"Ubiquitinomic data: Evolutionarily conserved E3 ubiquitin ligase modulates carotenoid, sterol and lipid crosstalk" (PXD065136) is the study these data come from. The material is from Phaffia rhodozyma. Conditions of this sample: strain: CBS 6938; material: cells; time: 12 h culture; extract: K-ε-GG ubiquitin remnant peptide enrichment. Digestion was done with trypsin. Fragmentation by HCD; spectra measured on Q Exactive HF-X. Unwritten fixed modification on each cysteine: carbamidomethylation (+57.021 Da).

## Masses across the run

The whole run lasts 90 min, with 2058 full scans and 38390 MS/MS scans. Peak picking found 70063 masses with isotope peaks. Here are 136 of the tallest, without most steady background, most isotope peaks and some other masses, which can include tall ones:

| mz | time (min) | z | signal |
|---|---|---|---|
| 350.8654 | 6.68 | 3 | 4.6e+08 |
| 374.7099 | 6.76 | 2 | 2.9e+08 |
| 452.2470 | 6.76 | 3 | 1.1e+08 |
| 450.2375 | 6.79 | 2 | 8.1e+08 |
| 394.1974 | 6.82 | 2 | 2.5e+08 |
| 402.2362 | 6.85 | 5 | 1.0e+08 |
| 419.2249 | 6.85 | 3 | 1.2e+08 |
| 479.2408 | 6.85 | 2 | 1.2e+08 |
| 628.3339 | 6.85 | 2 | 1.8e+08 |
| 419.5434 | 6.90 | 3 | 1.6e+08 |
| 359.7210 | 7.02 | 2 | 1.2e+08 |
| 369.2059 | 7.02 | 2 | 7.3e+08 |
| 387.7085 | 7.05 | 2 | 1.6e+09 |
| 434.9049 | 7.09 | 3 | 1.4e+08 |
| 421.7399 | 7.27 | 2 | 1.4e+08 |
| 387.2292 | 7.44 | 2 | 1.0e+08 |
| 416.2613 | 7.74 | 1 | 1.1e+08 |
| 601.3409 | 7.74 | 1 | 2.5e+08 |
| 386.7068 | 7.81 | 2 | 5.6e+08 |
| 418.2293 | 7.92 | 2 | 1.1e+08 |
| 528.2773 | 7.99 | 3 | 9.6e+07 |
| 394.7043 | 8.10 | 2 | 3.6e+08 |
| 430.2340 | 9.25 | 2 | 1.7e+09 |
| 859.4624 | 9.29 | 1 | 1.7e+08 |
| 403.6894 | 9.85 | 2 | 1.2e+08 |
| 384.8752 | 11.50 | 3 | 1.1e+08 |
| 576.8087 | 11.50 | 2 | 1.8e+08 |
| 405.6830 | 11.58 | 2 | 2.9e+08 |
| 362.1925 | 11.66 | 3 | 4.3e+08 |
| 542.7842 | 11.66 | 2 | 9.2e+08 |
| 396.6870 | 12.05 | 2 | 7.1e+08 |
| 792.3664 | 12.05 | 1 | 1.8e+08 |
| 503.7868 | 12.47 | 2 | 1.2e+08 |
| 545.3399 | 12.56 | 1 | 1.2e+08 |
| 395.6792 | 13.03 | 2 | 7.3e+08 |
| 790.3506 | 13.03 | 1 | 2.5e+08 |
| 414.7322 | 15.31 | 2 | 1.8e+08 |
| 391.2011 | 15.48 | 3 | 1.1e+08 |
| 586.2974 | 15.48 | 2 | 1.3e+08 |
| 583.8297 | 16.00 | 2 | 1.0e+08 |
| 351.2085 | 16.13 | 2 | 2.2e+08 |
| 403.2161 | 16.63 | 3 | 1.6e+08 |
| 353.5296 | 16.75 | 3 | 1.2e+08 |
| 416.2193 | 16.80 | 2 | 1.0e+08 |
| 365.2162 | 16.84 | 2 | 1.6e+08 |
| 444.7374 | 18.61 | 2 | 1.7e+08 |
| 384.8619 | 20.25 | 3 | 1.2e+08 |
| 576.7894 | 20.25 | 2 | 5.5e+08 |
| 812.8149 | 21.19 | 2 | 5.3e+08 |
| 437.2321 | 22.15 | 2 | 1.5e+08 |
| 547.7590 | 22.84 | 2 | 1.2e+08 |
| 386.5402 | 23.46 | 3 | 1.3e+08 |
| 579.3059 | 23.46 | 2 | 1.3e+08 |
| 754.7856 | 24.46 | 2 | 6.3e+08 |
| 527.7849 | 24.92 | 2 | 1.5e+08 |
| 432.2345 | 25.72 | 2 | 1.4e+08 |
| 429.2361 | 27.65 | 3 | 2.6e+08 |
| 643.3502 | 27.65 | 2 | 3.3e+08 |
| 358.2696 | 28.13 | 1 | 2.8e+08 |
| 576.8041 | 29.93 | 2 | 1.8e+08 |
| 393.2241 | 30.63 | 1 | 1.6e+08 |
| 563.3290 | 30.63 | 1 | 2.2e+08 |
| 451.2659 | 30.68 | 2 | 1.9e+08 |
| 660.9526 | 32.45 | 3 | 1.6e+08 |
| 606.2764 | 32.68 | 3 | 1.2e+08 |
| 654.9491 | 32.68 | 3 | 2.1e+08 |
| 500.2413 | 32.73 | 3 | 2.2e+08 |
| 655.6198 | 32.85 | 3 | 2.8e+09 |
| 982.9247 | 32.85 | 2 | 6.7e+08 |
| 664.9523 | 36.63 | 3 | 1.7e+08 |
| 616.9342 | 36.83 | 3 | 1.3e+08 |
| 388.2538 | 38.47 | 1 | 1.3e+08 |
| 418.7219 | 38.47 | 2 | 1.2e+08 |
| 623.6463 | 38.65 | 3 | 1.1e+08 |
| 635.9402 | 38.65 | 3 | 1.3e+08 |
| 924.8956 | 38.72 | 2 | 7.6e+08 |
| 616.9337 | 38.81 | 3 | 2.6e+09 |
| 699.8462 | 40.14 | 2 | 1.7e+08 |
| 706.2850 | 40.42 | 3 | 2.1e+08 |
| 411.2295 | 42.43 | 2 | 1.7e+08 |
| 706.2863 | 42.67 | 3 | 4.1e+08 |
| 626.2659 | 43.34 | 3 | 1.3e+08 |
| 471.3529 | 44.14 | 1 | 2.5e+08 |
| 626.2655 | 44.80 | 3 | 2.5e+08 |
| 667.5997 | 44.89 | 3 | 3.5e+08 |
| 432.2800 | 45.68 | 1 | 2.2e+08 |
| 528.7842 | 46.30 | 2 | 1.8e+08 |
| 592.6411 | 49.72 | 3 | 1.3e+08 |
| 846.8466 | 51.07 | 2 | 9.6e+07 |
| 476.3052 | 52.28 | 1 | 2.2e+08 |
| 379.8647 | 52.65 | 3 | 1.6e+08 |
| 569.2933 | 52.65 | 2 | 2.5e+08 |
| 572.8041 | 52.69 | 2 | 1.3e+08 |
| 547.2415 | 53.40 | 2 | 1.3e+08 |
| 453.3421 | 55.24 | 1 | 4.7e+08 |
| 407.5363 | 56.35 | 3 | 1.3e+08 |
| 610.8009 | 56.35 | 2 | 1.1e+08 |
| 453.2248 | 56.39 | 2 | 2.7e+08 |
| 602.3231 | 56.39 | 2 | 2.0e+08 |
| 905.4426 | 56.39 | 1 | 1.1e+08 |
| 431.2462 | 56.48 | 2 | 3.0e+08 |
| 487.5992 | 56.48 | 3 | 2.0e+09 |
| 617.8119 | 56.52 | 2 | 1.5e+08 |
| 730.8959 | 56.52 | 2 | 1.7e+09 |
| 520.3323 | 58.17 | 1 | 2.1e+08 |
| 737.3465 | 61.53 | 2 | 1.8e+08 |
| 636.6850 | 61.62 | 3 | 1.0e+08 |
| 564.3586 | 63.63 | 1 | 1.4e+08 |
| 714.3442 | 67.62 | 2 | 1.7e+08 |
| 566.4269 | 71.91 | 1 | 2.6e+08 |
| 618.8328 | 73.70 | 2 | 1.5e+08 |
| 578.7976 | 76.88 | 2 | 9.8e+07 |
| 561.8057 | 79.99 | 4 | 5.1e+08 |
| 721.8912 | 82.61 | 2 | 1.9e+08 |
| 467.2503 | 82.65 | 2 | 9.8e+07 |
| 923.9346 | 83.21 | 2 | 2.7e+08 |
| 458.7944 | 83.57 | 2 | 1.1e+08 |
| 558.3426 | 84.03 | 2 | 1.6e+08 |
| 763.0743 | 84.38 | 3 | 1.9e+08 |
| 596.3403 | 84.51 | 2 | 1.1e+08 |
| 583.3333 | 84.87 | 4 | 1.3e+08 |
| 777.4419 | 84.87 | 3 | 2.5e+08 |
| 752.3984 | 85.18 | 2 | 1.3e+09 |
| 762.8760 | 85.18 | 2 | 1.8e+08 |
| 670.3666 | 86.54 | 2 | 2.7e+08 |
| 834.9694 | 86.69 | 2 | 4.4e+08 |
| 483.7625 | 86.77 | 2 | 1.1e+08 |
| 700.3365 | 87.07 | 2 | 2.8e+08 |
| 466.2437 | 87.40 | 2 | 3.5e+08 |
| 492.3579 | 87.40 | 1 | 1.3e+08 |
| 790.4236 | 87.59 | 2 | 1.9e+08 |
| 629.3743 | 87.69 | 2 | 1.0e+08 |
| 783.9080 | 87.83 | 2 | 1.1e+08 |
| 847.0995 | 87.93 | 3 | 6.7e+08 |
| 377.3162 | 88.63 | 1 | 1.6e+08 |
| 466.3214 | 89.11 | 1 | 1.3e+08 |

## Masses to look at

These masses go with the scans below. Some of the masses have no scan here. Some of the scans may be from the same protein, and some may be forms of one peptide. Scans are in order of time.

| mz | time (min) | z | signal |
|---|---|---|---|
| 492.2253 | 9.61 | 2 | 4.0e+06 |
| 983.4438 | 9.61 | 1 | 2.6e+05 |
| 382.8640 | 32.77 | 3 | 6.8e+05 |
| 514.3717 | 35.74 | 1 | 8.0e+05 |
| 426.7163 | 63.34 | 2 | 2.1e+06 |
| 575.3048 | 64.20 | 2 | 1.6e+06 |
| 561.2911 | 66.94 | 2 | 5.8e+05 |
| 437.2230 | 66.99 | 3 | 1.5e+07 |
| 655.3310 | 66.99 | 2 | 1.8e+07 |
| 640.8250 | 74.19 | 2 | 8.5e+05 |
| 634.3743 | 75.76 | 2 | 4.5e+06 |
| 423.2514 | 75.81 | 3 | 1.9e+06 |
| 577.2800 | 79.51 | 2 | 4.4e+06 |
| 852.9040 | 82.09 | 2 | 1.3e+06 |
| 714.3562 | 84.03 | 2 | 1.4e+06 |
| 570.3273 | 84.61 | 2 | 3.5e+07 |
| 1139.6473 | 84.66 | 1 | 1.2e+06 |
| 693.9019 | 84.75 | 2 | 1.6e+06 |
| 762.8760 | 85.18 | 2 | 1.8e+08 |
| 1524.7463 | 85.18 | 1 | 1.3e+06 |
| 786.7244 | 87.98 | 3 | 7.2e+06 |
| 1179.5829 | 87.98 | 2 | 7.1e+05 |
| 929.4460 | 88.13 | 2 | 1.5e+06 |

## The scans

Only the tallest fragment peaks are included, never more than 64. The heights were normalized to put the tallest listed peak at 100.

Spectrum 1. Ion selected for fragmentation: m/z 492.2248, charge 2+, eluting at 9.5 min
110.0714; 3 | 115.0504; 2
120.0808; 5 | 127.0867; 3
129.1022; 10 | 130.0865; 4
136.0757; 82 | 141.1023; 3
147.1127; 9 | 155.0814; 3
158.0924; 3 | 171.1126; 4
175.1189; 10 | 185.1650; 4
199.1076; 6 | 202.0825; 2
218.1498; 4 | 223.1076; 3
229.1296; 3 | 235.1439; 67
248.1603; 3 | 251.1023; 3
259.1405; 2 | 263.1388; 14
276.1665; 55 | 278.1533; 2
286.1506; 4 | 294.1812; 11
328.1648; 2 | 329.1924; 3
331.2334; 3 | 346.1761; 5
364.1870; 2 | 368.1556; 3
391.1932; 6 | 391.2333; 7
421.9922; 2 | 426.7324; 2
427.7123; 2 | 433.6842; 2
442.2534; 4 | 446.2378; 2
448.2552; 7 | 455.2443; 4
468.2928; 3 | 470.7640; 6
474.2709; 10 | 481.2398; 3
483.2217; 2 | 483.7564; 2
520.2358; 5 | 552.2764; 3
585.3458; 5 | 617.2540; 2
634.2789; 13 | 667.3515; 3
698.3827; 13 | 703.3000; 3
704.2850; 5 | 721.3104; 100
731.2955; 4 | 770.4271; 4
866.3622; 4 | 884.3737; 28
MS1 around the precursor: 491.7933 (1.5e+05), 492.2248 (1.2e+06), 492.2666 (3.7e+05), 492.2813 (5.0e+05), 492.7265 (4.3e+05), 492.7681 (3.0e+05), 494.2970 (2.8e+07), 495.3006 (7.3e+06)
Fragment annotation: 136.0757 -> Y immonium, 158.0924 -> y1-NH3, 175.1189 -> y1, 202.0825 -> internal SN, 223.1076 -> internal YS-CO, 235.1439 -> a2, 251.1023 -> internal YS, 259.1405 -> y2-NH3, 263.1388 -> b2, 276.1665 -> y2, 391.1932 -> y3, 433.6842 -> y7-H2O²⁺, 483.2217 -> parent-H2O²⁺, 520.2358 -> y4, 617.2540 -> y5-NH3, 634.2789 -> y5, 703.3000 -> y6-H2O, 704.2850 -> y6-NH3, 721.3104 -> y6, 866.3622 -> y7-H2O, 884.3737 -> y7
Candidate: VYSNEDTR [99%]
From: Translation elongation factor EF-1 gamma (A0A0F7SRQ0, Phaffia rhodozyma)

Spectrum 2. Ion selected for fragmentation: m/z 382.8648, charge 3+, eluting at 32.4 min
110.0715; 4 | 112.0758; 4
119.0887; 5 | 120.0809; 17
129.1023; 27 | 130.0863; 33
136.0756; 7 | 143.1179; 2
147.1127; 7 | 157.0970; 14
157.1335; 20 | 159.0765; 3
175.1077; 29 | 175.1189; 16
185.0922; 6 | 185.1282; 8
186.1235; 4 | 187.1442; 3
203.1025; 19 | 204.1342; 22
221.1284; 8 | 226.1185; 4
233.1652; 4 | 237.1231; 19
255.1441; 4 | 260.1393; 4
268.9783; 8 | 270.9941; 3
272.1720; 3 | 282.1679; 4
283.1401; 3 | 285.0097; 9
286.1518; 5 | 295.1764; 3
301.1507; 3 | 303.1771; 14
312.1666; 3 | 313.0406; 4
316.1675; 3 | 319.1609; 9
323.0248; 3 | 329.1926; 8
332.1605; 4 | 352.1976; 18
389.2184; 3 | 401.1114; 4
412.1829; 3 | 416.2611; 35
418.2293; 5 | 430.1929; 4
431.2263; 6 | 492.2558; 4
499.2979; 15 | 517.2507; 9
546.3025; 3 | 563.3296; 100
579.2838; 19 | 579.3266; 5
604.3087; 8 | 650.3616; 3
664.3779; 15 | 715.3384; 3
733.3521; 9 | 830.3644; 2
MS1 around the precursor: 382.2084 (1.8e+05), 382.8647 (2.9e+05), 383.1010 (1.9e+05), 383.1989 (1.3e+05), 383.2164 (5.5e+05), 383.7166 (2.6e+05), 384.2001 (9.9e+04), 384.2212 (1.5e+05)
Fragment annotation: 129.1023 -> y1-H2O, 130.0863 -> y1-NH3, 143.1179 -> a2, 147.1127 -> y1, 186.1235 -> y2-H2O, 204.1342 -> y2, 301.1507 -> y3-H2O, 319.1609 -> y3, 418.2293 -> y4, 431.2263 -> y7²⁺, 517.2507 -> y9²⁺, 604.3087 -> y5, 715.3384 -> y6-H2O, 733.3521 -> y6
Candidate: IGDKEWVDGK [99%]
From: Translation elongation factor EF-1 gamma (A0A0F7SRQ0, Phaffia rhodozyma)

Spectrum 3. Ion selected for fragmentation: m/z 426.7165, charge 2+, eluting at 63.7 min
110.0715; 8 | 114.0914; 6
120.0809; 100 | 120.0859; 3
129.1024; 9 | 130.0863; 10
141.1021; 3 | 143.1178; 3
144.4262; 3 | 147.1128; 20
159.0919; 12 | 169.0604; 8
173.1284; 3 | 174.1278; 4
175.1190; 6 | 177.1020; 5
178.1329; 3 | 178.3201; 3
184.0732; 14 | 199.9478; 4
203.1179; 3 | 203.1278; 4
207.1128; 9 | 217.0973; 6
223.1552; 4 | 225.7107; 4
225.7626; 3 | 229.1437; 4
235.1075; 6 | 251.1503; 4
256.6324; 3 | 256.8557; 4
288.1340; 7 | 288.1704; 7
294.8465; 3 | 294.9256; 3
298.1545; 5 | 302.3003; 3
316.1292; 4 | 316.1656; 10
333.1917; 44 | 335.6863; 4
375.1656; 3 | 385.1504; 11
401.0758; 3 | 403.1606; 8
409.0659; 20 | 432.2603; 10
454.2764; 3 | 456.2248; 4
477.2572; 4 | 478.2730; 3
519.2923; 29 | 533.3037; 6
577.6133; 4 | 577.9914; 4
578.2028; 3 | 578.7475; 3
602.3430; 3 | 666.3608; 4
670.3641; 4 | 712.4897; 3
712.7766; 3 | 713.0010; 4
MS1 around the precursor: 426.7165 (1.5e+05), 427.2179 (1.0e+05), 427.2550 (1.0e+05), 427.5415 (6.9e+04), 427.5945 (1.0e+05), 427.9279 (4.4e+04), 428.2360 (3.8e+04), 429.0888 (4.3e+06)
Fragment annotation: 120.0809 -> F immonium, 129.1024 -> y1-H2O, 130.0863 -> y1-NH3, 147.1128 -> y1, 159.0919 -> W immonium, 169.0604 -> b2-H2O, 207.1128 -> internal FS-CO, 217.0973 -> internal FS-H2O, 235.1075 -> internal FS, 316.1292 -> b3-H2O, 316.1656 -> y2-NH3, 333.1917 -> y2, 403.1606 -> b4-H2O, 432.2603 -> y3, 519.2923 -> y4, 666.3608 -> y5
Candidate: EGFSVWK [99%]
From: Translation elongation factor EF-1 gamma (A0A0F7SRQ0, Phaffia rhodozyma)

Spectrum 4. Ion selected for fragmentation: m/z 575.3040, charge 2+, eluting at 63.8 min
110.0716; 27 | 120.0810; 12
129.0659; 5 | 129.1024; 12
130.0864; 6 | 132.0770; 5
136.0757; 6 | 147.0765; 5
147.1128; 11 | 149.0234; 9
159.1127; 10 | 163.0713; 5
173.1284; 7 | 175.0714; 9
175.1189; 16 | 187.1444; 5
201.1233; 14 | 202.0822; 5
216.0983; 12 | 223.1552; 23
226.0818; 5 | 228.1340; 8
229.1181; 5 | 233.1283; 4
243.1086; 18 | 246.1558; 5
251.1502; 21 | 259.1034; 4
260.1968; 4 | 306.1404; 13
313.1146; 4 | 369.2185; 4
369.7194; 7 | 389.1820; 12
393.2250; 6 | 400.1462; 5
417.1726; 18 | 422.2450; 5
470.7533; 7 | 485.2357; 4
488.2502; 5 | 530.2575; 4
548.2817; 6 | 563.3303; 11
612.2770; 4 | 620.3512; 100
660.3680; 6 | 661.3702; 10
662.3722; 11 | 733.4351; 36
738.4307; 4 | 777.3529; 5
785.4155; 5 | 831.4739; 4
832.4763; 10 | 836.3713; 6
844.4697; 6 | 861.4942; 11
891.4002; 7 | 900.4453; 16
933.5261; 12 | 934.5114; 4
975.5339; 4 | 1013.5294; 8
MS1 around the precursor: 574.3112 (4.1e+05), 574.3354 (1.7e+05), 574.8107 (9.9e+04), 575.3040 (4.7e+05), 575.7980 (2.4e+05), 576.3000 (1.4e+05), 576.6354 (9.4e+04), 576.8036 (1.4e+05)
Fragment annotation: 120.0810 -> F immonium, 147.0765 -> a2, 175.0714 -> b2, 175.1189 -> y1, 228.1340 -> internal IGG, 246.1558 -> y2, 393.2250 -> y3, 400.1462 -> b4-NH3, 417.1726 -> b4, 530.2575 -> b5, 563.3303 -> y5, 620.3512 -> y6, 733.4351 -> y7, 844.4697 -> y8-NH3, 861.4942 -> y8, 975.5339 -> y9
Candidate: SSNQIGGLFAR [99%]
From: Translation elongation factor EF-1 gamma (A0A0F7SRQ0, Phaffia rhodozyma)

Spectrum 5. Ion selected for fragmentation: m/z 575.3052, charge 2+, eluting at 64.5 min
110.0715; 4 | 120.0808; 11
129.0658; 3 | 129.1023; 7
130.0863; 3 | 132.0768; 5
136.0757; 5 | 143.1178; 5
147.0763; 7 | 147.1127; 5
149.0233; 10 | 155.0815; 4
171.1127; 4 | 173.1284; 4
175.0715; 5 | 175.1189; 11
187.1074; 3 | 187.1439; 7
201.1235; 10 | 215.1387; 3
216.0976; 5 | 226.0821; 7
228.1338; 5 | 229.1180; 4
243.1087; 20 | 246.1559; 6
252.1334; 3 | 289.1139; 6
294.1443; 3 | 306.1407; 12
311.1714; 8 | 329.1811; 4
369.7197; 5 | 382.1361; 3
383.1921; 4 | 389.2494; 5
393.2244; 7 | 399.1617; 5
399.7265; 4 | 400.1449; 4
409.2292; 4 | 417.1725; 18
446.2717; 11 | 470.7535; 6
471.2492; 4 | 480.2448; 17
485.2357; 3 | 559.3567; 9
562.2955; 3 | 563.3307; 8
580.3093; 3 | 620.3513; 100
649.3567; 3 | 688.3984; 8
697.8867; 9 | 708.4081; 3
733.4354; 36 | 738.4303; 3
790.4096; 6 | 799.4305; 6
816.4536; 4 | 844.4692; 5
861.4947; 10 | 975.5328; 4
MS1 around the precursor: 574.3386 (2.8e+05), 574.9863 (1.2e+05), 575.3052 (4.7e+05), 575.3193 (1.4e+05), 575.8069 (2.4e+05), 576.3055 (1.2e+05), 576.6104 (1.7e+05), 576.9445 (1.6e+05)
The same precursor as scan 4. The peaks in common include that scan's y1, y2, y3, y5, y6, y7, y8 and y9.
Fragment annotation: 120.0808 -> F immonium, 143.1178 -> internal IG-CO, 147.0763 -> a2, 171.1127 -> internal IG, 175.0715 -> b2, 175.1189 -> y1, 228.1338 -> internal IGG, 243.1087 -> internal NQ, 246.1559 -> y2, 289.1139 -> b3, 393.2244 -> y3, 399.1617 -> b4-H2O, 400.1449 -> b4-NH3, 417.1725 -> b4, 563.3307 -> y5, 620.3513 -> y6, 733.4354 -> y7, 844.4692 -> y8-NH3, 861.4947 -> y8, 975.5328 -> y9
Candidate: SSNQIGGLFAR [99%]
From: Translation elongation factor EF-1 gamma (A0A0F7SRQ0, Phaffia rhodozyma)

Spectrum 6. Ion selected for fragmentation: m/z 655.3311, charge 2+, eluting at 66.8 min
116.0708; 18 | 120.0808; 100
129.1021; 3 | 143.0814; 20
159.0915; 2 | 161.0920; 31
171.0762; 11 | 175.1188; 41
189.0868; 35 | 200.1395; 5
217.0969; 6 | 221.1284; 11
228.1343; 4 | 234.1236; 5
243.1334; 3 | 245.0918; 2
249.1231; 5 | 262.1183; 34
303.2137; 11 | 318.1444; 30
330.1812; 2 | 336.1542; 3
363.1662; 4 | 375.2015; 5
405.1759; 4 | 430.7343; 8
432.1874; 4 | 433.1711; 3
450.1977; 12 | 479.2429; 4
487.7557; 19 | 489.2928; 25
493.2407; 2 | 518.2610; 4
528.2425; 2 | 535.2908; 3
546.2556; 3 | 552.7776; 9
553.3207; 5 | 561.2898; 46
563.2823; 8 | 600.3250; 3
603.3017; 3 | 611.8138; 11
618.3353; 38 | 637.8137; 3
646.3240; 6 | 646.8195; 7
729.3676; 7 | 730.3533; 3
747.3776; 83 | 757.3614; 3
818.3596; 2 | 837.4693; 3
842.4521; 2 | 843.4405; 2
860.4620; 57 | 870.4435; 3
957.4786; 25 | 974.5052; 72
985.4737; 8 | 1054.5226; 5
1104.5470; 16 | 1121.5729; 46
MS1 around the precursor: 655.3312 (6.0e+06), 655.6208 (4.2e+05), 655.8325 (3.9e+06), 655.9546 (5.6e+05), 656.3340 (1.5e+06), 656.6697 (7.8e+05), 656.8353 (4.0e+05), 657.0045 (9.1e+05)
Fragment annotation: 120.0808 -> F immonium, 159.0915 -> W immonium, 161.0920 -> a2, 171.0762 -> b2-H2O, 175.1188 -> y1, 189.0868 -> b2, 200.1395 -> internal NL-CO, 221.1284 -> internal TF-CO, 228.1343 -> internal NL, 234.1236 -> internal FN-CO, 243.1334 -> internal LE, 249.1231 -> internal TF, 262.1183 -> internal FN, 303.2137 -> y2, 318.1444 -> b3-H2O, 336.1542 -> b3, 363.1662 -> internal TFN, 375.2015 -> internal FNL, 430.7343 -> y6²⁺, 432.1874 -> b4-H2O, 433.1711 -> b4-NH3, 450.1977 -> b4, 479.2429 -> y7-NH3²⁺, 487.7557 -> y7²⁺, 489.2928 -> y3, 535.2908 -> a5, 546.2556 -> b5-NH3, 552.7776 -> y8-NH3²⁺, 561.2898 -> y8²⁺, 563.2823 -> b5, 600.3250 -> y4-H2O, 603.3017 -> y9-NH3²⁺, 611.8138 -> y9²⁺, 618.3353 -> y4, 646.3240 -> parent-H2O²⁺, 646.8195 -> parent-NH3²⁺, 729.3676 -> y5-H2O, 730.3533 -> y5-NH3, 747.3776 -> y5, 842.4521 -> y6-H2O, 843.4405 -> y6-NH3, 860.4620 -> y6, 957.4786 -> y7-NH3, 974.5052 -> y7, 1104.5470 -> y8-NH3, 1121.5729 -> y8
Candidate: STFNLEEWKR [99%]
From: Translation elongation factor EF-1 gamma (A0A0F7SRQ0, Phaffia rhodozyma)

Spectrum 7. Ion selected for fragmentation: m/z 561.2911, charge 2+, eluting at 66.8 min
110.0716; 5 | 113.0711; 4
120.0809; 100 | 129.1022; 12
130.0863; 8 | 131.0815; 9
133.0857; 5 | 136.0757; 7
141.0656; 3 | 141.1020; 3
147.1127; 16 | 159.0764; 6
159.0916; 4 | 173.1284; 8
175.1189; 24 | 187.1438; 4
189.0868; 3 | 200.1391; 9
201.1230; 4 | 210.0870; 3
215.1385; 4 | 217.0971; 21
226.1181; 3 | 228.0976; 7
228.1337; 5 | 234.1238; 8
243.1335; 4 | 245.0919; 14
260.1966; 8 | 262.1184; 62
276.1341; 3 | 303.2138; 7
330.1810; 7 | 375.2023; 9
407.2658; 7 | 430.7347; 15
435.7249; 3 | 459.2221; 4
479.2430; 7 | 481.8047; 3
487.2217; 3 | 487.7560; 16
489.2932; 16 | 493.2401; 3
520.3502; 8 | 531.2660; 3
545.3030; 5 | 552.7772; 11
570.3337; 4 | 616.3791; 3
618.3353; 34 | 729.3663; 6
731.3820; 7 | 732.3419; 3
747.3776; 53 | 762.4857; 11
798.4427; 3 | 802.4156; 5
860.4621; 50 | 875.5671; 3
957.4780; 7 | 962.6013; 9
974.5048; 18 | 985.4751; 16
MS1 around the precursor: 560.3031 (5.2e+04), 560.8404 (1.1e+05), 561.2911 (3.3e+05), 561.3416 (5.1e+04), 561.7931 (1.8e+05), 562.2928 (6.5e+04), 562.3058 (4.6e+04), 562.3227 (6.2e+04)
Compared with scan 6, the neutral mass is about 188.08 Da lighter. Shared peaks include that scan's y2, y3, y4, y5, y6, y6²⁺, y7 and y7²⁺. Shifted by that mass: scan 6's b4 to 262.1184 (b2 here), b5 to 375.2023 (b3 here).
Fragment annotation: 120.0809 -> F immonium, 159.0916 -> W immonium, 175.1189 -> y1, 200.1391 -> internal NL-CO, 215.1385 -> internal LE-CO, 228.1337 -> internal NL, 234.1238 -> a2, 243.1335 -> internal LE, 245.0919 -> b2-NH3, 262.1184 -> b2, 303.2138 -> y2, 375.2023 -> b3, 430.7347 -> y6²⁺, 479.2430 -> y7-NH3²⁺, 487.2217 -> b4-NH3, 487.7560 -> y7²⁺, 489.2932 -> y3, 552.7772 -> parent-NH3²⁺, 618.3353 -> y4, 729.3663 -> y5-H2O, 747.3776 -> y5, 860.4621 -> y6, 957.4780 -> y7-NH3, 974.5048 -> y7
Candidate: FNLEEWKR [99%]
From: Translation elongation factor EF-1 gamma (A0A0F7SRQ0, Phaffia rhodozyma)

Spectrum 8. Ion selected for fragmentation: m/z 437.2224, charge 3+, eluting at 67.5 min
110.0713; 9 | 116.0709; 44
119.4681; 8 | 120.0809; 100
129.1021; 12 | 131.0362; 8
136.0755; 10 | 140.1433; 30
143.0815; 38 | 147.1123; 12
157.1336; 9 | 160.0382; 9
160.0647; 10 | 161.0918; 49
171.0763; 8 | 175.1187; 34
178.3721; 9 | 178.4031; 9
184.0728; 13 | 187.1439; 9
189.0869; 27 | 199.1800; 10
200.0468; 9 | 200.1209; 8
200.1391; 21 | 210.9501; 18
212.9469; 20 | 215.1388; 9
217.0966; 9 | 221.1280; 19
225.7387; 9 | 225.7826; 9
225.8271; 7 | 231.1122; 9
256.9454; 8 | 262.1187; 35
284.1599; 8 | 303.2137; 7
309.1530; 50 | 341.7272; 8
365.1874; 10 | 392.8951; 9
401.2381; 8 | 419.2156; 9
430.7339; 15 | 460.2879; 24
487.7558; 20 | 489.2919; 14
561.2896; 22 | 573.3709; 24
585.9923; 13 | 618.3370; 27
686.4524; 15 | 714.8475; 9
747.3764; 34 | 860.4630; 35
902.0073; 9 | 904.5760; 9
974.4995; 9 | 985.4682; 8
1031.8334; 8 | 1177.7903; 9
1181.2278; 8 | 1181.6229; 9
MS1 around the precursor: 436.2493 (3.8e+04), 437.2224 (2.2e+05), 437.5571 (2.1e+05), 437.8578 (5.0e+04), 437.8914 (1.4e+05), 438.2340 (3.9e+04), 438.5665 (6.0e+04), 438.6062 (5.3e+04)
Same neutral mass as scan 6, at another charge. The peaks in common include that scan's y3, y4, y5, y6, y6²⁺, y7, y7²⁺ and y8²⁺.
Fragment annotation: 120.0809 -> F immonium, 161.0918 -> a2, 171.0763 -> b2-H2O, 175.1187 -> y1, 189.0869 -> b2, 303.2137 -> y2, 365.1874 -> y5-H2O²⁺, 430.7339 -> y6²⁺, 487.7558 -> y7²⁺, 489.2919 -> y3, 561.2896 -> y8²⁺, 618.3370 -> y4, 747.3764 -> y5, 860.4630 -> y6, 974.4995 -> y7
Candidate: STFNLEEWKR [99%]
From: Translation elongation factor EF-1 gamma (A0A0F7SRQ0, Phaffia rhodozyma)

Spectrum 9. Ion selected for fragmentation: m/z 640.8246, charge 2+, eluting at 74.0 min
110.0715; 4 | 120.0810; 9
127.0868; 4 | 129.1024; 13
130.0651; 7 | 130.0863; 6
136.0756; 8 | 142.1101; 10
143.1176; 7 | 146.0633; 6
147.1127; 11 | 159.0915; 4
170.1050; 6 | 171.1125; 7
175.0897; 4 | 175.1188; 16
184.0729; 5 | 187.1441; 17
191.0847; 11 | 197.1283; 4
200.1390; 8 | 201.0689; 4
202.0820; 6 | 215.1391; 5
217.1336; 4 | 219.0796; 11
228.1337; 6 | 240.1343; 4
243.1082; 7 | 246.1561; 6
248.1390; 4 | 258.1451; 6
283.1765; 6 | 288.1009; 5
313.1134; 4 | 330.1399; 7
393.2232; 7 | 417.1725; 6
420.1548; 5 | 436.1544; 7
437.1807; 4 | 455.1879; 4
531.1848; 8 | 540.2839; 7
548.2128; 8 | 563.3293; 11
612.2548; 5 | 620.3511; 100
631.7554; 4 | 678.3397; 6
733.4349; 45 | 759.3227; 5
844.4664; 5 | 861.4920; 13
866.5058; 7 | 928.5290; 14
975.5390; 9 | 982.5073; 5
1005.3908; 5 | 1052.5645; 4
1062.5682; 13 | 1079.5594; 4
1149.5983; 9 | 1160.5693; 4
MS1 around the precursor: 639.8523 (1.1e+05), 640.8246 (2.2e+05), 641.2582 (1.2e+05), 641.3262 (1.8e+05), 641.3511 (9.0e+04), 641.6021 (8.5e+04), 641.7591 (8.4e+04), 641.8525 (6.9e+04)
Compared with scan 5, this peptide measures about 131.04 Da heavier. The peaks in common include that scan's y1, y2, y3, y5, y6, y7, y8 and y9. Shifted by that mass: scan 5's b3 to 420.1548 (b4 here), b4 to 548.2128 (b5 here).
Fragment annotation: 120.0810 -> F immonium, 143.1176 -> internal IG-CO, 171.1125 -> internal IG, 175.1188 -> y1, 184.0729 -> internal SN-H2O, 191.0847 -> a2, 201.0689 -> b2-H2O, 202.0820 -> internal SN, 219.0796 -> b2, 228.1337 -> internal IGG, 243.1082 -> internal NQ, 246.1561 -> y2, 288.1009 -> b3-H2O, 330.1399 -> internal SNQ, 393.2232 -> y3, 417.1725 -> internal SSNQ, 420.1548 -> b4, 531.1848 -> b5-NH3, 548.2128 -> b5, 563.3293 -> y5, 620.3511 -> y6, 733.4349 -> y7, 844.4664 -> y8-NH3, 861.4920 -> y8, 975.5390 -> y9, 1062.5682 -> y10, 1149.5983 -> y11
Candidate: MSSNQIGGLFAR [99%]
From: Translation elongation factor EF-1 gamma (A0A0F7SRQ0, Phaffia rhodozyma)

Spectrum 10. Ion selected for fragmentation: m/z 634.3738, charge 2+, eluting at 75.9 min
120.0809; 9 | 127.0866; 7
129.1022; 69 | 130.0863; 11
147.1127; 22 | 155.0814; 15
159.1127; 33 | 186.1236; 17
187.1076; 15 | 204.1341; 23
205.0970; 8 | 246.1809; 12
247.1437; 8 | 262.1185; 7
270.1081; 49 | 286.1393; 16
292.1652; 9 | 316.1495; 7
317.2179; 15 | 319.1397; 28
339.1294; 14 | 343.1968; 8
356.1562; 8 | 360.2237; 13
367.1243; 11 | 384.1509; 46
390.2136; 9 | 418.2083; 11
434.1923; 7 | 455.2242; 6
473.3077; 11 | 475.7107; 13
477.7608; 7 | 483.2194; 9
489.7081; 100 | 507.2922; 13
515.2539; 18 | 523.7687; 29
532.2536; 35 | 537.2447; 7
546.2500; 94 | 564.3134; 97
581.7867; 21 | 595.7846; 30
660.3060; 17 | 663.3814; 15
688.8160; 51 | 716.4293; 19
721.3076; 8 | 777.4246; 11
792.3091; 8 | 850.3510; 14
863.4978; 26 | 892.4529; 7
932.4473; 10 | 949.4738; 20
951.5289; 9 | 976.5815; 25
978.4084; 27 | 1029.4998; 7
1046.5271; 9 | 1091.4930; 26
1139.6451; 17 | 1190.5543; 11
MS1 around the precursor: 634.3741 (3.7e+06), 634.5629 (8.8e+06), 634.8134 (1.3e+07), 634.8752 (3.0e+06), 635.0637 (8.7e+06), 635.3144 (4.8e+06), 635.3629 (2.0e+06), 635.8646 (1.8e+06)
Fragment annotation: 120.0809 -> F immonium, 129.1022 -> y1-H2O, 130.0863 -> y1-NH3, 147.1127 -> y1, 186.1236 -> y2-H2O, 187.1076 -> y2-NH3, 204.1341 -> y2, 292.1652 -> b2, 317.2179 -> y3, 473.3077 -> y5, 716.4293 -> y8, 777.4246 -> b7-H2O, 863.4978 -> y9, 951.5289 -> b9, 976.5815 -> y10, 1139.6451 -> y11
Candidate: KYLFGSVGVLGK [99%]
From: Translation elongation factor EF-1 gamma (A0A0F7SRQ0, Phaffia rhodozyma)

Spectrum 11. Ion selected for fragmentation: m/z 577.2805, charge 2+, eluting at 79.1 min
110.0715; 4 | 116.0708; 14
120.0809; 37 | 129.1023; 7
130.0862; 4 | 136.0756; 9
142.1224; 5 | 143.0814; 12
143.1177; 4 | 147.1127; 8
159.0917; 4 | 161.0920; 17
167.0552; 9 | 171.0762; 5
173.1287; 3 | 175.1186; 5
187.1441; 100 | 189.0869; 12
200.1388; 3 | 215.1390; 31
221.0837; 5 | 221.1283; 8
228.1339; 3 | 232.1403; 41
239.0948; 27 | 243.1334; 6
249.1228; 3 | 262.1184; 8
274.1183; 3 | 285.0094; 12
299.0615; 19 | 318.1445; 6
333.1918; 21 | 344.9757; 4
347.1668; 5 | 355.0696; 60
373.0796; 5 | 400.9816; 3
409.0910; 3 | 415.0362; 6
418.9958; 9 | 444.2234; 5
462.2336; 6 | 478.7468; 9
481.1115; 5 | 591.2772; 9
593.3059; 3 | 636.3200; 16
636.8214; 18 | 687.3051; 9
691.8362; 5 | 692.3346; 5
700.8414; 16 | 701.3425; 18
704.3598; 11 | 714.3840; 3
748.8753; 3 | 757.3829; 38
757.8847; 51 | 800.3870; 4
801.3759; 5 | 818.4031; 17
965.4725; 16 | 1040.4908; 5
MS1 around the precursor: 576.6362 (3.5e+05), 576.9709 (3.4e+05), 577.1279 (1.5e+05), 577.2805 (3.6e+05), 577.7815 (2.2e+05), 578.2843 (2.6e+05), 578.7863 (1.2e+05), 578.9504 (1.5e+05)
Against scan 8, this peptide measures about 156.10 Da lighter. Shared peaks include scan 8's b2. Shifted by that mass: that scan's y2 to 147.1127 (y1 here), y3 to 333.1918 (y2 here), y4 to 462.2336 (y3 here), y5 to 591.2772 (y4 here), y6 to 704.3598 (y5 here).
Fragment annotation: 120.0809 -> F immonium, 129.1023 -> y1-H2O, 130.0862 -> y1-NH3, 147.1127 -> y1, 159.0917 -> W immonium, 161.0920 -> a2, 171.0762 -> b2-H2O, 189.0869 -> b2, 318.1445 -> b3-H2O, 333.1918 -> y2, 444.2234 -> y3-H2O, 462.2336 -> y3, 591.2772 -> y4, 704.3598 -> y5, 800.3870 -> y6-H2O, 801.3759 -> y6-NH3, 818.4031 -> y6, 965.4725 -> y7
Candidate: STFNLEEWK [99%]
From: Translation elongation factor EF-1 gamma (A0A0F7SRQ0, Phaffia rhodozyma)

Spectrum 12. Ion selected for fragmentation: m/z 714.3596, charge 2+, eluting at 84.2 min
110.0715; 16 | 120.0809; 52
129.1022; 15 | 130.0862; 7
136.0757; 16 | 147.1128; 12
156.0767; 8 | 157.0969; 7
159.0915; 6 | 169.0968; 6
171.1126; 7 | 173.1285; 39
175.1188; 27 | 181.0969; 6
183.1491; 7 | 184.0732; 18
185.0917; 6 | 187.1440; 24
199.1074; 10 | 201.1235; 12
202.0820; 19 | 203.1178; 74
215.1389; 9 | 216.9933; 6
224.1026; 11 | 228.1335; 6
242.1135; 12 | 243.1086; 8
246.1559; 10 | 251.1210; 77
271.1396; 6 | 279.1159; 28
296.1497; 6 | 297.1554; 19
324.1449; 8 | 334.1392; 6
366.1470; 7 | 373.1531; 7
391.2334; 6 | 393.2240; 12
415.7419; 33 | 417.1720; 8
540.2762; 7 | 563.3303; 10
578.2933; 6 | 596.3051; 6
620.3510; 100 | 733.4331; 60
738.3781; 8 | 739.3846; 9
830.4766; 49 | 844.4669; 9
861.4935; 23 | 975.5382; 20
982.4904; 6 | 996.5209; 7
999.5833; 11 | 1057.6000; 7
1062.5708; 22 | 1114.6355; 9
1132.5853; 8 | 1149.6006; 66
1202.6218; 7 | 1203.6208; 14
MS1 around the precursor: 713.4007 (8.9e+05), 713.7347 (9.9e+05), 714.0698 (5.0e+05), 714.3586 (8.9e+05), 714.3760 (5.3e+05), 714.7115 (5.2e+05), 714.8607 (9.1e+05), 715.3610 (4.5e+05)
Relative to scan 9, the neutral mass is about 147.07 Da heavier. Shared peaks include that scan's y3, y5, y6, y7, y8, y9, y10 and y11. Moved by the same mass: scan 9's b2 to 366.1470 (b3 here).
Fragment annotation: 120.0809 -> F immonium, 171.1126 -> internal IG, 175.1188 -> y1, 184.0732 -> internal SN-H2O, 202.0820 -> internal SN, 228.1335 -> internal IGG, 243.1086 -> internal NQ, 246.1559 -> y2, 251.1210 -> a2, 279.1159 -> b2, 366.1470 -> b3, 393.2240 -> y3, 417.1720 -> internal SSNQ, 563.3303 -> y5, 620.3510 -> y6, 733.4331 -> y7, 844.4669 -> y8-NH3, 861.4935 -> y8, 975.5382 -> y9, 1062.5708 -> y10, 1149.6006 -> y11
Candidate: FMSSNQIGGLFAR [99%]
From: Translation elongation factor EF-1 gamma (A0A0F7SRQ0, Phaffia rhodozyma)

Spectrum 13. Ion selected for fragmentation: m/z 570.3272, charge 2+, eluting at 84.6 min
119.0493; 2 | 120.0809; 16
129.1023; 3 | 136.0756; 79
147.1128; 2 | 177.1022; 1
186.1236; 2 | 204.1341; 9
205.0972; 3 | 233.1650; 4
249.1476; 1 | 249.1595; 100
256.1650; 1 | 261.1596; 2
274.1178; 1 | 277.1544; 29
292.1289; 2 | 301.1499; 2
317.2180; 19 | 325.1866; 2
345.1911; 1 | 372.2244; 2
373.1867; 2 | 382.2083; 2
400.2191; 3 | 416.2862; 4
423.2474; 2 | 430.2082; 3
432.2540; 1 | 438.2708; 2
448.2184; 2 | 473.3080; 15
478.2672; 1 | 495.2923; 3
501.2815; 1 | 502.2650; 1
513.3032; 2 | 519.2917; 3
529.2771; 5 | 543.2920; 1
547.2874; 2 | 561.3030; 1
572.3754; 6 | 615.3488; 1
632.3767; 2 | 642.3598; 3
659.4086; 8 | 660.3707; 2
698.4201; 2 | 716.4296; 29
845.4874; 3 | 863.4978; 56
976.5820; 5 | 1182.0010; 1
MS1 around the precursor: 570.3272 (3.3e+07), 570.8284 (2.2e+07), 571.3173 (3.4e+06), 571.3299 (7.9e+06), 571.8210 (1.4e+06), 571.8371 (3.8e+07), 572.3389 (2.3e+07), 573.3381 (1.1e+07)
Compared with scan 10, this peptide measures about 128.09 Da lighter. Shared peaks include that scan's y1, y2, y3, y5, y8, y9 and y10.
Fragment annotation: 120.0809 -> F immonium, 129.1023 -> y1-H2O, 136.0756 -> Y immonium, 147.1128 -> y1, 177.1022 -> internal FG-CO, 186.1236 -> y2-H2O, 204.1341 -> y2, 205.0972 -> internal FG, 233.1650 -> internal LF-CO, 249.1595 -> a2, 256.1650 -> internal VGV, 261.1596 -> internal LF, 274.1178 -> internal FGS-H2O, 277.1544 -> b2, 292.1289 -> internal FGS, 301.1499 -> internal GSVG, 317.2180 -> y3, 416.2862 -> y4, 423.2474 -> y9-H2O²⁺, 432.2540 -> y9²⁺, 473.3080 -> y5, 572.3754 -> y6, 659.4086 -> y7, 698.4201 -> y8-H2O, 716.4296 -> y8, 845.4874 -> y9-H2O, 863.4978 -> y9, 976.5820 -> y10
Candidate: YLFGSVGVLGK [99%]
From: Translation elongation factor EF-1 gamma (A0A0F7SRQ0, Phaffia rhodozyma)

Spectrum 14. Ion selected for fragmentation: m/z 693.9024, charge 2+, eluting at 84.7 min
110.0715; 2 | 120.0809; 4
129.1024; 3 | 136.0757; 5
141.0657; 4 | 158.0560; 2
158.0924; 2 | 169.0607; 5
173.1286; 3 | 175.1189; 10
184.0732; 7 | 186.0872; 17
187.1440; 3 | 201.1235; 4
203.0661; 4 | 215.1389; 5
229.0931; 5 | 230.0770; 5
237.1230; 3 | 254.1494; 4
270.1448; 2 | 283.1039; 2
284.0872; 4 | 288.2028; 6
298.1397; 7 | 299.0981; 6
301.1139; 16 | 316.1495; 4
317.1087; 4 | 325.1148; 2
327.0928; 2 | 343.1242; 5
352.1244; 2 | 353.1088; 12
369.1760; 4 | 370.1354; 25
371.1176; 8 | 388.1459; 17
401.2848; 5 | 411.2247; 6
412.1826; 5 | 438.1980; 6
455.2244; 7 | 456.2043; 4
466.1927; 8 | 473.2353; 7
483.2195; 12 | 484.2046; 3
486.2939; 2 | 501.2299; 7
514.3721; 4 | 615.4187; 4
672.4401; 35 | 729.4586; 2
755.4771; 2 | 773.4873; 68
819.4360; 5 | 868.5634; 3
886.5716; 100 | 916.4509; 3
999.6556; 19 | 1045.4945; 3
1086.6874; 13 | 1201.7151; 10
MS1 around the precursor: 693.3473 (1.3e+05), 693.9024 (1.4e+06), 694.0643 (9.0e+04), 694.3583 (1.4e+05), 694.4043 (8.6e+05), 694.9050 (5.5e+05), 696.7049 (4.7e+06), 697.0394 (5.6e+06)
Fragment annotation: 158.0924 -> a2, 169.0607 -> b2-NH3, 173.1286 -> internal SI-CO, 175.1189 -> y1, 186.0872 -> b2, 187.1440 -> internal IT-CO, 201.1235 -> internal SI, 203.0661 -> internal DS, 215.1389 -> internal IT, 230.0770 -> internal ND, 283.1039 -> b3-H2O, 284.0872 -> b3-NH3, 288.2028 -> y2, 298.1397 -> internal DSI-H2O, 299.0981 -> internal NDS-H2O, 301.1139 -> b3, 316.1495 -> internal DSI, 317.1087 -> internal NDS, 370.1354 -> b4-H2O, 371.1176 -> b4-NH3, 388.1459 -> b4, 401.2848 -> y3, 473.2353 -> a5, 483.2195 -> b5-H2O, 484.2046 -> b5-NH3, 501.2299 -> b5, 514.3721 -> y4, 615.4187 -> y5, 672.4401 -> y6, 755.4771 -> y7-H2O, 773.4873 -> y7, 868.5634 -> y8-H2O, 886.5716 -> y8, 999.6556 -> y9, 1086.6874 -> y10, 1201.7151 -> y11
Candidate: ANDSIITGTLILR [99%]
From: Translation elongation factor EF-1 gamma (A0A0F7SRQ0, Phaffia rhodozyma)

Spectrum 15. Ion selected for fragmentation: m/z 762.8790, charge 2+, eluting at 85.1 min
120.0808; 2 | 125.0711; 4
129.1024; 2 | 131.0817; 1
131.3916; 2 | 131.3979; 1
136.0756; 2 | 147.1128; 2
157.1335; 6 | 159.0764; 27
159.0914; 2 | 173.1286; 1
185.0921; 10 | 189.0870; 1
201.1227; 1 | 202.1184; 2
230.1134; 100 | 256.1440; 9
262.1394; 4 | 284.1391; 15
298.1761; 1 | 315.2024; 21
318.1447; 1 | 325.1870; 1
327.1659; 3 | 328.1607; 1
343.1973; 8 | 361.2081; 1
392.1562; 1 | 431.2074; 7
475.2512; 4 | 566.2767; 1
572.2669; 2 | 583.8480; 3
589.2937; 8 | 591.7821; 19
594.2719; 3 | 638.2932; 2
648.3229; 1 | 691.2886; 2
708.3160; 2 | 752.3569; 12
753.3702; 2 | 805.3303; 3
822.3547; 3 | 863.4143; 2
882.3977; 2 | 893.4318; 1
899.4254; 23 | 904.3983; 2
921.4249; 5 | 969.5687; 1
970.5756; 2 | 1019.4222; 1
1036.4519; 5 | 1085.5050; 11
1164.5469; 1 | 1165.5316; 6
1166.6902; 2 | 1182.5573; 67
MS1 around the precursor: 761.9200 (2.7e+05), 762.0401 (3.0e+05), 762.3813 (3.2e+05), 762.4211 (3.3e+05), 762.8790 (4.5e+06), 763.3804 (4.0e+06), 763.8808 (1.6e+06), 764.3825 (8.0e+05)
Fragment annotation: 120.0808 -> F immonium, 129.1024 -> y1-H2O, 131.0817 -> a2, 136.0756 -> Y immonium, 147.1128 -> y1, 159.0764 -> b2, 159.0914 -> W immonium, 202.1184 -> a3, 230.1134 -> b3, 256.1440 -> internal PW-CO, 262.1394 -> y2, 284.1391 -> internal PW, 315.2024 -> a4, 325.1870 -> b4-H2O, 328.1607 -> internal NNV, 343.1973 -> b4, 361.2081 -> y3, 392.1562 -> internal YNN, 431.2074 -> internal PWF, 475.2512 -> y4, 572.2669 -> y5-NH3, 589.2937 -> y5, 591.7821 -> y9²⁺, 594.2719 -> internal PWFY, 648.3229 -> y10²⁺, 708.3160 -> internal PWFYN, 752.3569 -> y6, 822.3547 -> internal PWFYNN, 882.3977 -> y7-NH3, 899.4254 -> y7, 1085.5050 -> y8, 1164.5469 -> b10, 1165.5316 -> y9-NH3, 1182.5573 -> y9
Candidate: TGAIPWFYNNVDK [99%]
From: Translation elongation factor EF-1 gamma (A0A0F7SRQ0, Phaffia rhodozyma)

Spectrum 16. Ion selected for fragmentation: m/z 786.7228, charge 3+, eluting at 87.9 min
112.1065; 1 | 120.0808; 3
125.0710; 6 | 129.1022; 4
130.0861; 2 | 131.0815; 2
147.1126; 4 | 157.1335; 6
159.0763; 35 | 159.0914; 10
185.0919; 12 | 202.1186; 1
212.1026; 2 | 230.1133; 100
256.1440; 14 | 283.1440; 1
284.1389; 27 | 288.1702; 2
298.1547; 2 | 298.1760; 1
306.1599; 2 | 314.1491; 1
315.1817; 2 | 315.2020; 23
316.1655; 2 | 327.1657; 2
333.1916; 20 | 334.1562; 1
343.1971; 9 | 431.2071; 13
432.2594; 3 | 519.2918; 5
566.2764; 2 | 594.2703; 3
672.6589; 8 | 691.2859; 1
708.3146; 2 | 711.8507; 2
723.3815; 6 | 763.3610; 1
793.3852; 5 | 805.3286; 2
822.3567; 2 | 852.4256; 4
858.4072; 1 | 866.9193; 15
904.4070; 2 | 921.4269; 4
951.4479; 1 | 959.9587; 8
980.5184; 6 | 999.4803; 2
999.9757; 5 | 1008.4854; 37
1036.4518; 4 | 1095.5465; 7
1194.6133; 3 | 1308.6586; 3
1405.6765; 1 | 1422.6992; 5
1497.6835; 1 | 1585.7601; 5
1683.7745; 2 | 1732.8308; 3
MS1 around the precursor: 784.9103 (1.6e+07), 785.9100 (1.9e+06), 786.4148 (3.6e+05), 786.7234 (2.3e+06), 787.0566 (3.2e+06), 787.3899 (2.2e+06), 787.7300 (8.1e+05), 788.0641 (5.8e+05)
Against scan 15, this peptide measures about 833.40 Da heavier. Recurring here: scan 15's b2, b3, b4 and y1. Moved by the same mass: that scan's y2 to 1095.5465 (y9 here), y3 to 1194.6133 (y10 here), y4 to 1308.6586 (y11 here), y5 to 1422.6992 (y12 here), y6 to 1585.7601 (y13 here).
Fragment annotation: 120.0808 -> F immonium, 129.1022 -> y1-H2O, 130.0861 -> y1-NH3, 131.0815 -> a2, 147.1126 -> y1, 159.0763 -> b2, 159.0914 -> W immonium, 202.1186 -> a3, 212.1026 -> b3-H2O, 230.1133 -> b3, 256.1440 -> internal PW-CO, 284.1389 -> internal PW, 306.1599 -> internal WF-CO, 315.1817 -> y2-H2O, 315.2020 -> a4, 316.1655 -> y2-NH3, 333.1916 -> y2, 334.1562 -> internal WF, 343.1971 -> b4, 431.2071 -> internal PWF, 432.2594 -> y3, 519.2918 -> y4, 594.2703 -> internal PWFY, 708.3146 -> internal PWFYN, 711.8507 -> y12²⁺, 723.3815 -> y6, 793.3852 -> y13²⁺, 822.3567 -> internal PWFYNN, 852.4256 -> y7, 858.4072 -> y14-NH3²⁺, 866.9193 -> y14²⁺, 951.4479 -> y15-NH3²⁺, 959.9587 -> y15²⁺, 980.5184 -> y8, 999.4803 -> y16-H2O²⁺, 999.9757 -> y16-NH3²⁺, 1008.4854 -> y16²⁺, 1095.5465 -> y9, 1194.6133 -> y10, 1308.6586 -> y11, 1405.6765 -> y12-NH3, 1422.6992 -> y12, 1585.7601 -> y13, 1732.8308 -> y14
Candidate: TGAIPWFYNNVDKEGFSVWK [99%]
From: Translation elongation factor EF-1 gamma (A0A0F7SRQ0, Phaffia rhodozyma)

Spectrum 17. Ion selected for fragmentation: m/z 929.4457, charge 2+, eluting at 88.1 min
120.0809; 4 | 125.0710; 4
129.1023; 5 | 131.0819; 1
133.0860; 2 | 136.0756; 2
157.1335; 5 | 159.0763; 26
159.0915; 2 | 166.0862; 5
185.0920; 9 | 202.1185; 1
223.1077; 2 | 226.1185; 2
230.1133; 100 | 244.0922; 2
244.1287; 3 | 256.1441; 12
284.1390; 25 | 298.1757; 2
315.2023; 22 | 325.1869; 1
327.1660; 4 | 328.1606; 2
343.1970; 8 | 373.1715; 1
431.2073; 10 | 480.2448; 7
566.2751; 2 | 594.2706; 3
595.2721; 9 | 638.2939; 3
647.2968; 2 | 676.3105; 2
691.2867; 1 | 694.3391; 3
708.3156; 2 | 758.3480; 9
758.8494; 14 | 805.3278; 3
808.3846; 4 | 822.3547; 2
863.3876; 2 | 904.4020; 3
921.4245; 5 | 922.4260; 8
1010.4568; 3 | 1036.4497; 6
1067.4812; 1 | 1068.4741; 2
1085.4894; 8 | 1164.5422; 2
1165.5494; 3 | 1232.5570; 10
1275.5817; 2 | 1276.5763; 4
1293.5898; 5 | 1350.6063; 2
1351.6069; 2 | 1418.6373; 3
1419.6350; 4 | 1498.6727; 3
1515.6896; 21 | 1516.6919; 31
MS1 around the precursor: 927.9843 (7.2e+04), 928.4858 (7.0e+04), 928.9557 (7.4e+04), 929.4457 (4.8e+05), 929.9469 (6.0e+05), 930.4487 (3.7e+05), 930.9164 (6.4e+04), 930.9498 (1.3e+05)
Against scan 15, the neutral mass is about 333.13 Da heavier. Shared peaks include scan 15's b2, b3, b4 and b10. Moved by the same mass: that scan's y1 to 480.2448 (y4 here), y2 to 595.2721 (y5 here), y3 to 694.3391 (y6 here), y4 to 808.3846 (y7 here), y5 to 922.4260 (y8 here).
Fragment annotation: 120.0809 -> F immonium, 131.0819 -> a2, 136.0756 -> Y immonium, 159.0763 -> b2, 159.0915 -> W immonium, 166.0862 -> y1, 202.1185 -> a3, 223.1077 -> y2, 230.1133 -> b3, 244.1287 -> internal DK, 256.1441 -> internal PW-CO, 284.1390 -> internal PW, 315.2023 -> a4, 325.1869 -> b4-H2O, 328.1606 -> internal NNV, 343.1970 -> b4, 373.1715 -> internal DKE, 431.2073 -> internal PWF, 480.2448 -> y4, 594.2706 -> internal PWFY, 595.2721 -> y5, 694.3391 -> y6, 708.3156 -> internal PWFYN, 758.3480 -> y12²⁺, 758.8494 -> y12²⁺ M+1, 808.3846 -> y7, 822.3547 -> internal PWFYNN, 922.4260 -> y8, 1067.4812 -> y9-H2O, 1085.4894 -> y9, 1164.5422 -> b10, 1165.5494 -> b10 M+1, 1232.5570 -> y10, 1418.6373 -> y11, 1419.6350 -> y11 M+1, 1498.6727 -> y12-NH3, 1515.6896 -> y12, 1516.6919 -> y12 M+1
Candidate: TGAIPWFYNNVDKEGF [99%]
From: Translation elongation factor EF-1 gamma (A0A0F7SRQ0, Phaffia rhodozyma)

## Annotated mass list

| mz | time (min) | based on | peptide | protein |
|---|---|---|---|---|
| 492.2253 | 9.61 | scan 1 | VYSNEDTR | Translation elongation factor EF-1 gamma (A0A0F7SRQ0) |
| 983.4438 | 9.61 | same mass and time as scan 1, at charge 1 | VYSNEDTR | Translation elongation factor EF-1 gamma (A0A0F7SRQ0) |
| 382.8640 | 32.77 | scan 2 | IGDKEWVDGK | Translation elongation factor EF-1 gamma (A0A0F7SRQ0) |
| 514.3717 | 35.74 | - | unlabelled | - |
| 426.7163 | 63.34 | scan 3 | EGFSVWK | Translation elongation factor EF-1 gamma (A0A0F7SRQ0) |
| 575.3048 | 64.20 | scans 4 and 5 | SSNQIGGLFAR | Translation elongation factor EF-1 gamma (A0A0F7SRQ0) |
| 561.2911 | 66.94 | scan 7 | FNLEEWKR | Translation elongation factor EF-1 gamma (A0A0F7SRQ0) |
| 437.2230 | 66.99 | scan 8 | STFNLEEWKR | Translation elongation factor EF-1 gamma (A0A0F7SRQ0) |
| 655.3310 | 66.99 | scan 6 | STFNLEEWKR | Translation elongation factor EF-1 gamma (A0A0F7SRQ0) |
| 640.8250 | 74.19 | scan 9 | MSSNQIGGLFAR | Translation elongation factor EF-1 gamma (A0A0F7SRQ0) |
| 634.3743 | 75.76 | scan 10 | KYLFGSVGVLGK | Translation elongation factor EF-1 gamma (A0A0F7SRQ0) |
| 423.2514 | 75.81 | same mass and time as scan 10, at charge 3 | KYLFGSVGVLGK | Translation elongation factor EF-1 gamma (A0A0F7SRQ0) |
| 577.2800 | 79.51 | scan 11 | STFNLEEWK | Translation elongation factor EF-1 gamma (A0A0F7SRQ0) |
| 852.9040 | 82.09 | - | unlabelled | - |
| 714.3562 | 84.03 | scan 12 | FMSSNQIGGLFAR | Translation elongation factor EF-1 gamma (A0A0F7SRQ0) |
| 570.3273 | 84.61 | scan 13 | YLFGSVGVLGK | Translation elongation factor EF-1 gamma (A0A0F7SRQ0) |
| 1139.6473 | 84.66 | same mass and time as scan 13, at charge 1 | YLFGSVGVLGK | Translation elongation factor EF-1 gamma (A0A0F7SRQ0) |
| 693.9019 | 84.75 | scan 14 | ANDSIITGTLILR | Translation elongation factor EF-1 gamma (A0A0F7SRQ0) |
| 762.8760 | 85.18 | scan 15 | TGAIPWFYNNVDK | Translation elongation factor EF-1 gamma (A0A0F7SRQ0) |
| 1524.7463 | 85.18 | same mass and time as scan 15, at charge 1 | TGAIPWFYNNVDK | Translation elongation factor EF-1 gamma (A0A0F7SRQ0) |
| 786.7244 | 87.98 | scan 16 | TGAIPWFYNNVDKEGFSVWK | Translation elongation factor EF-1 gamma (A0A0F7SRQ0) |
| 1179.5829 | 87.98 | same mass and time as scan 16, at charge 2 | TGAIPWFYNNVDKEGFSVWK | Translation elongation factor EF-1 gamma (A0A0F7SRQ0) |
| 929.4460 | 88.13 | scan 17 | TGAIPWFYNNVDKEGF | Translation elongation factor EF-1 gamma (A0A0F7SRQ0) |

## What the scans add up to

- Scans 1, 2, 3, 4, 5, 6, 7, 8, 9, 10, 11, 12, 13, 14, 15, 16 and 17: 15 peptides of Translation elongation factor EF-1 gamma (A0A0F7SRQ0, Phaffia rhodozyma). These scans cover residues 268-305, 318-330, 336-360 and 403-412 of its 415 residues.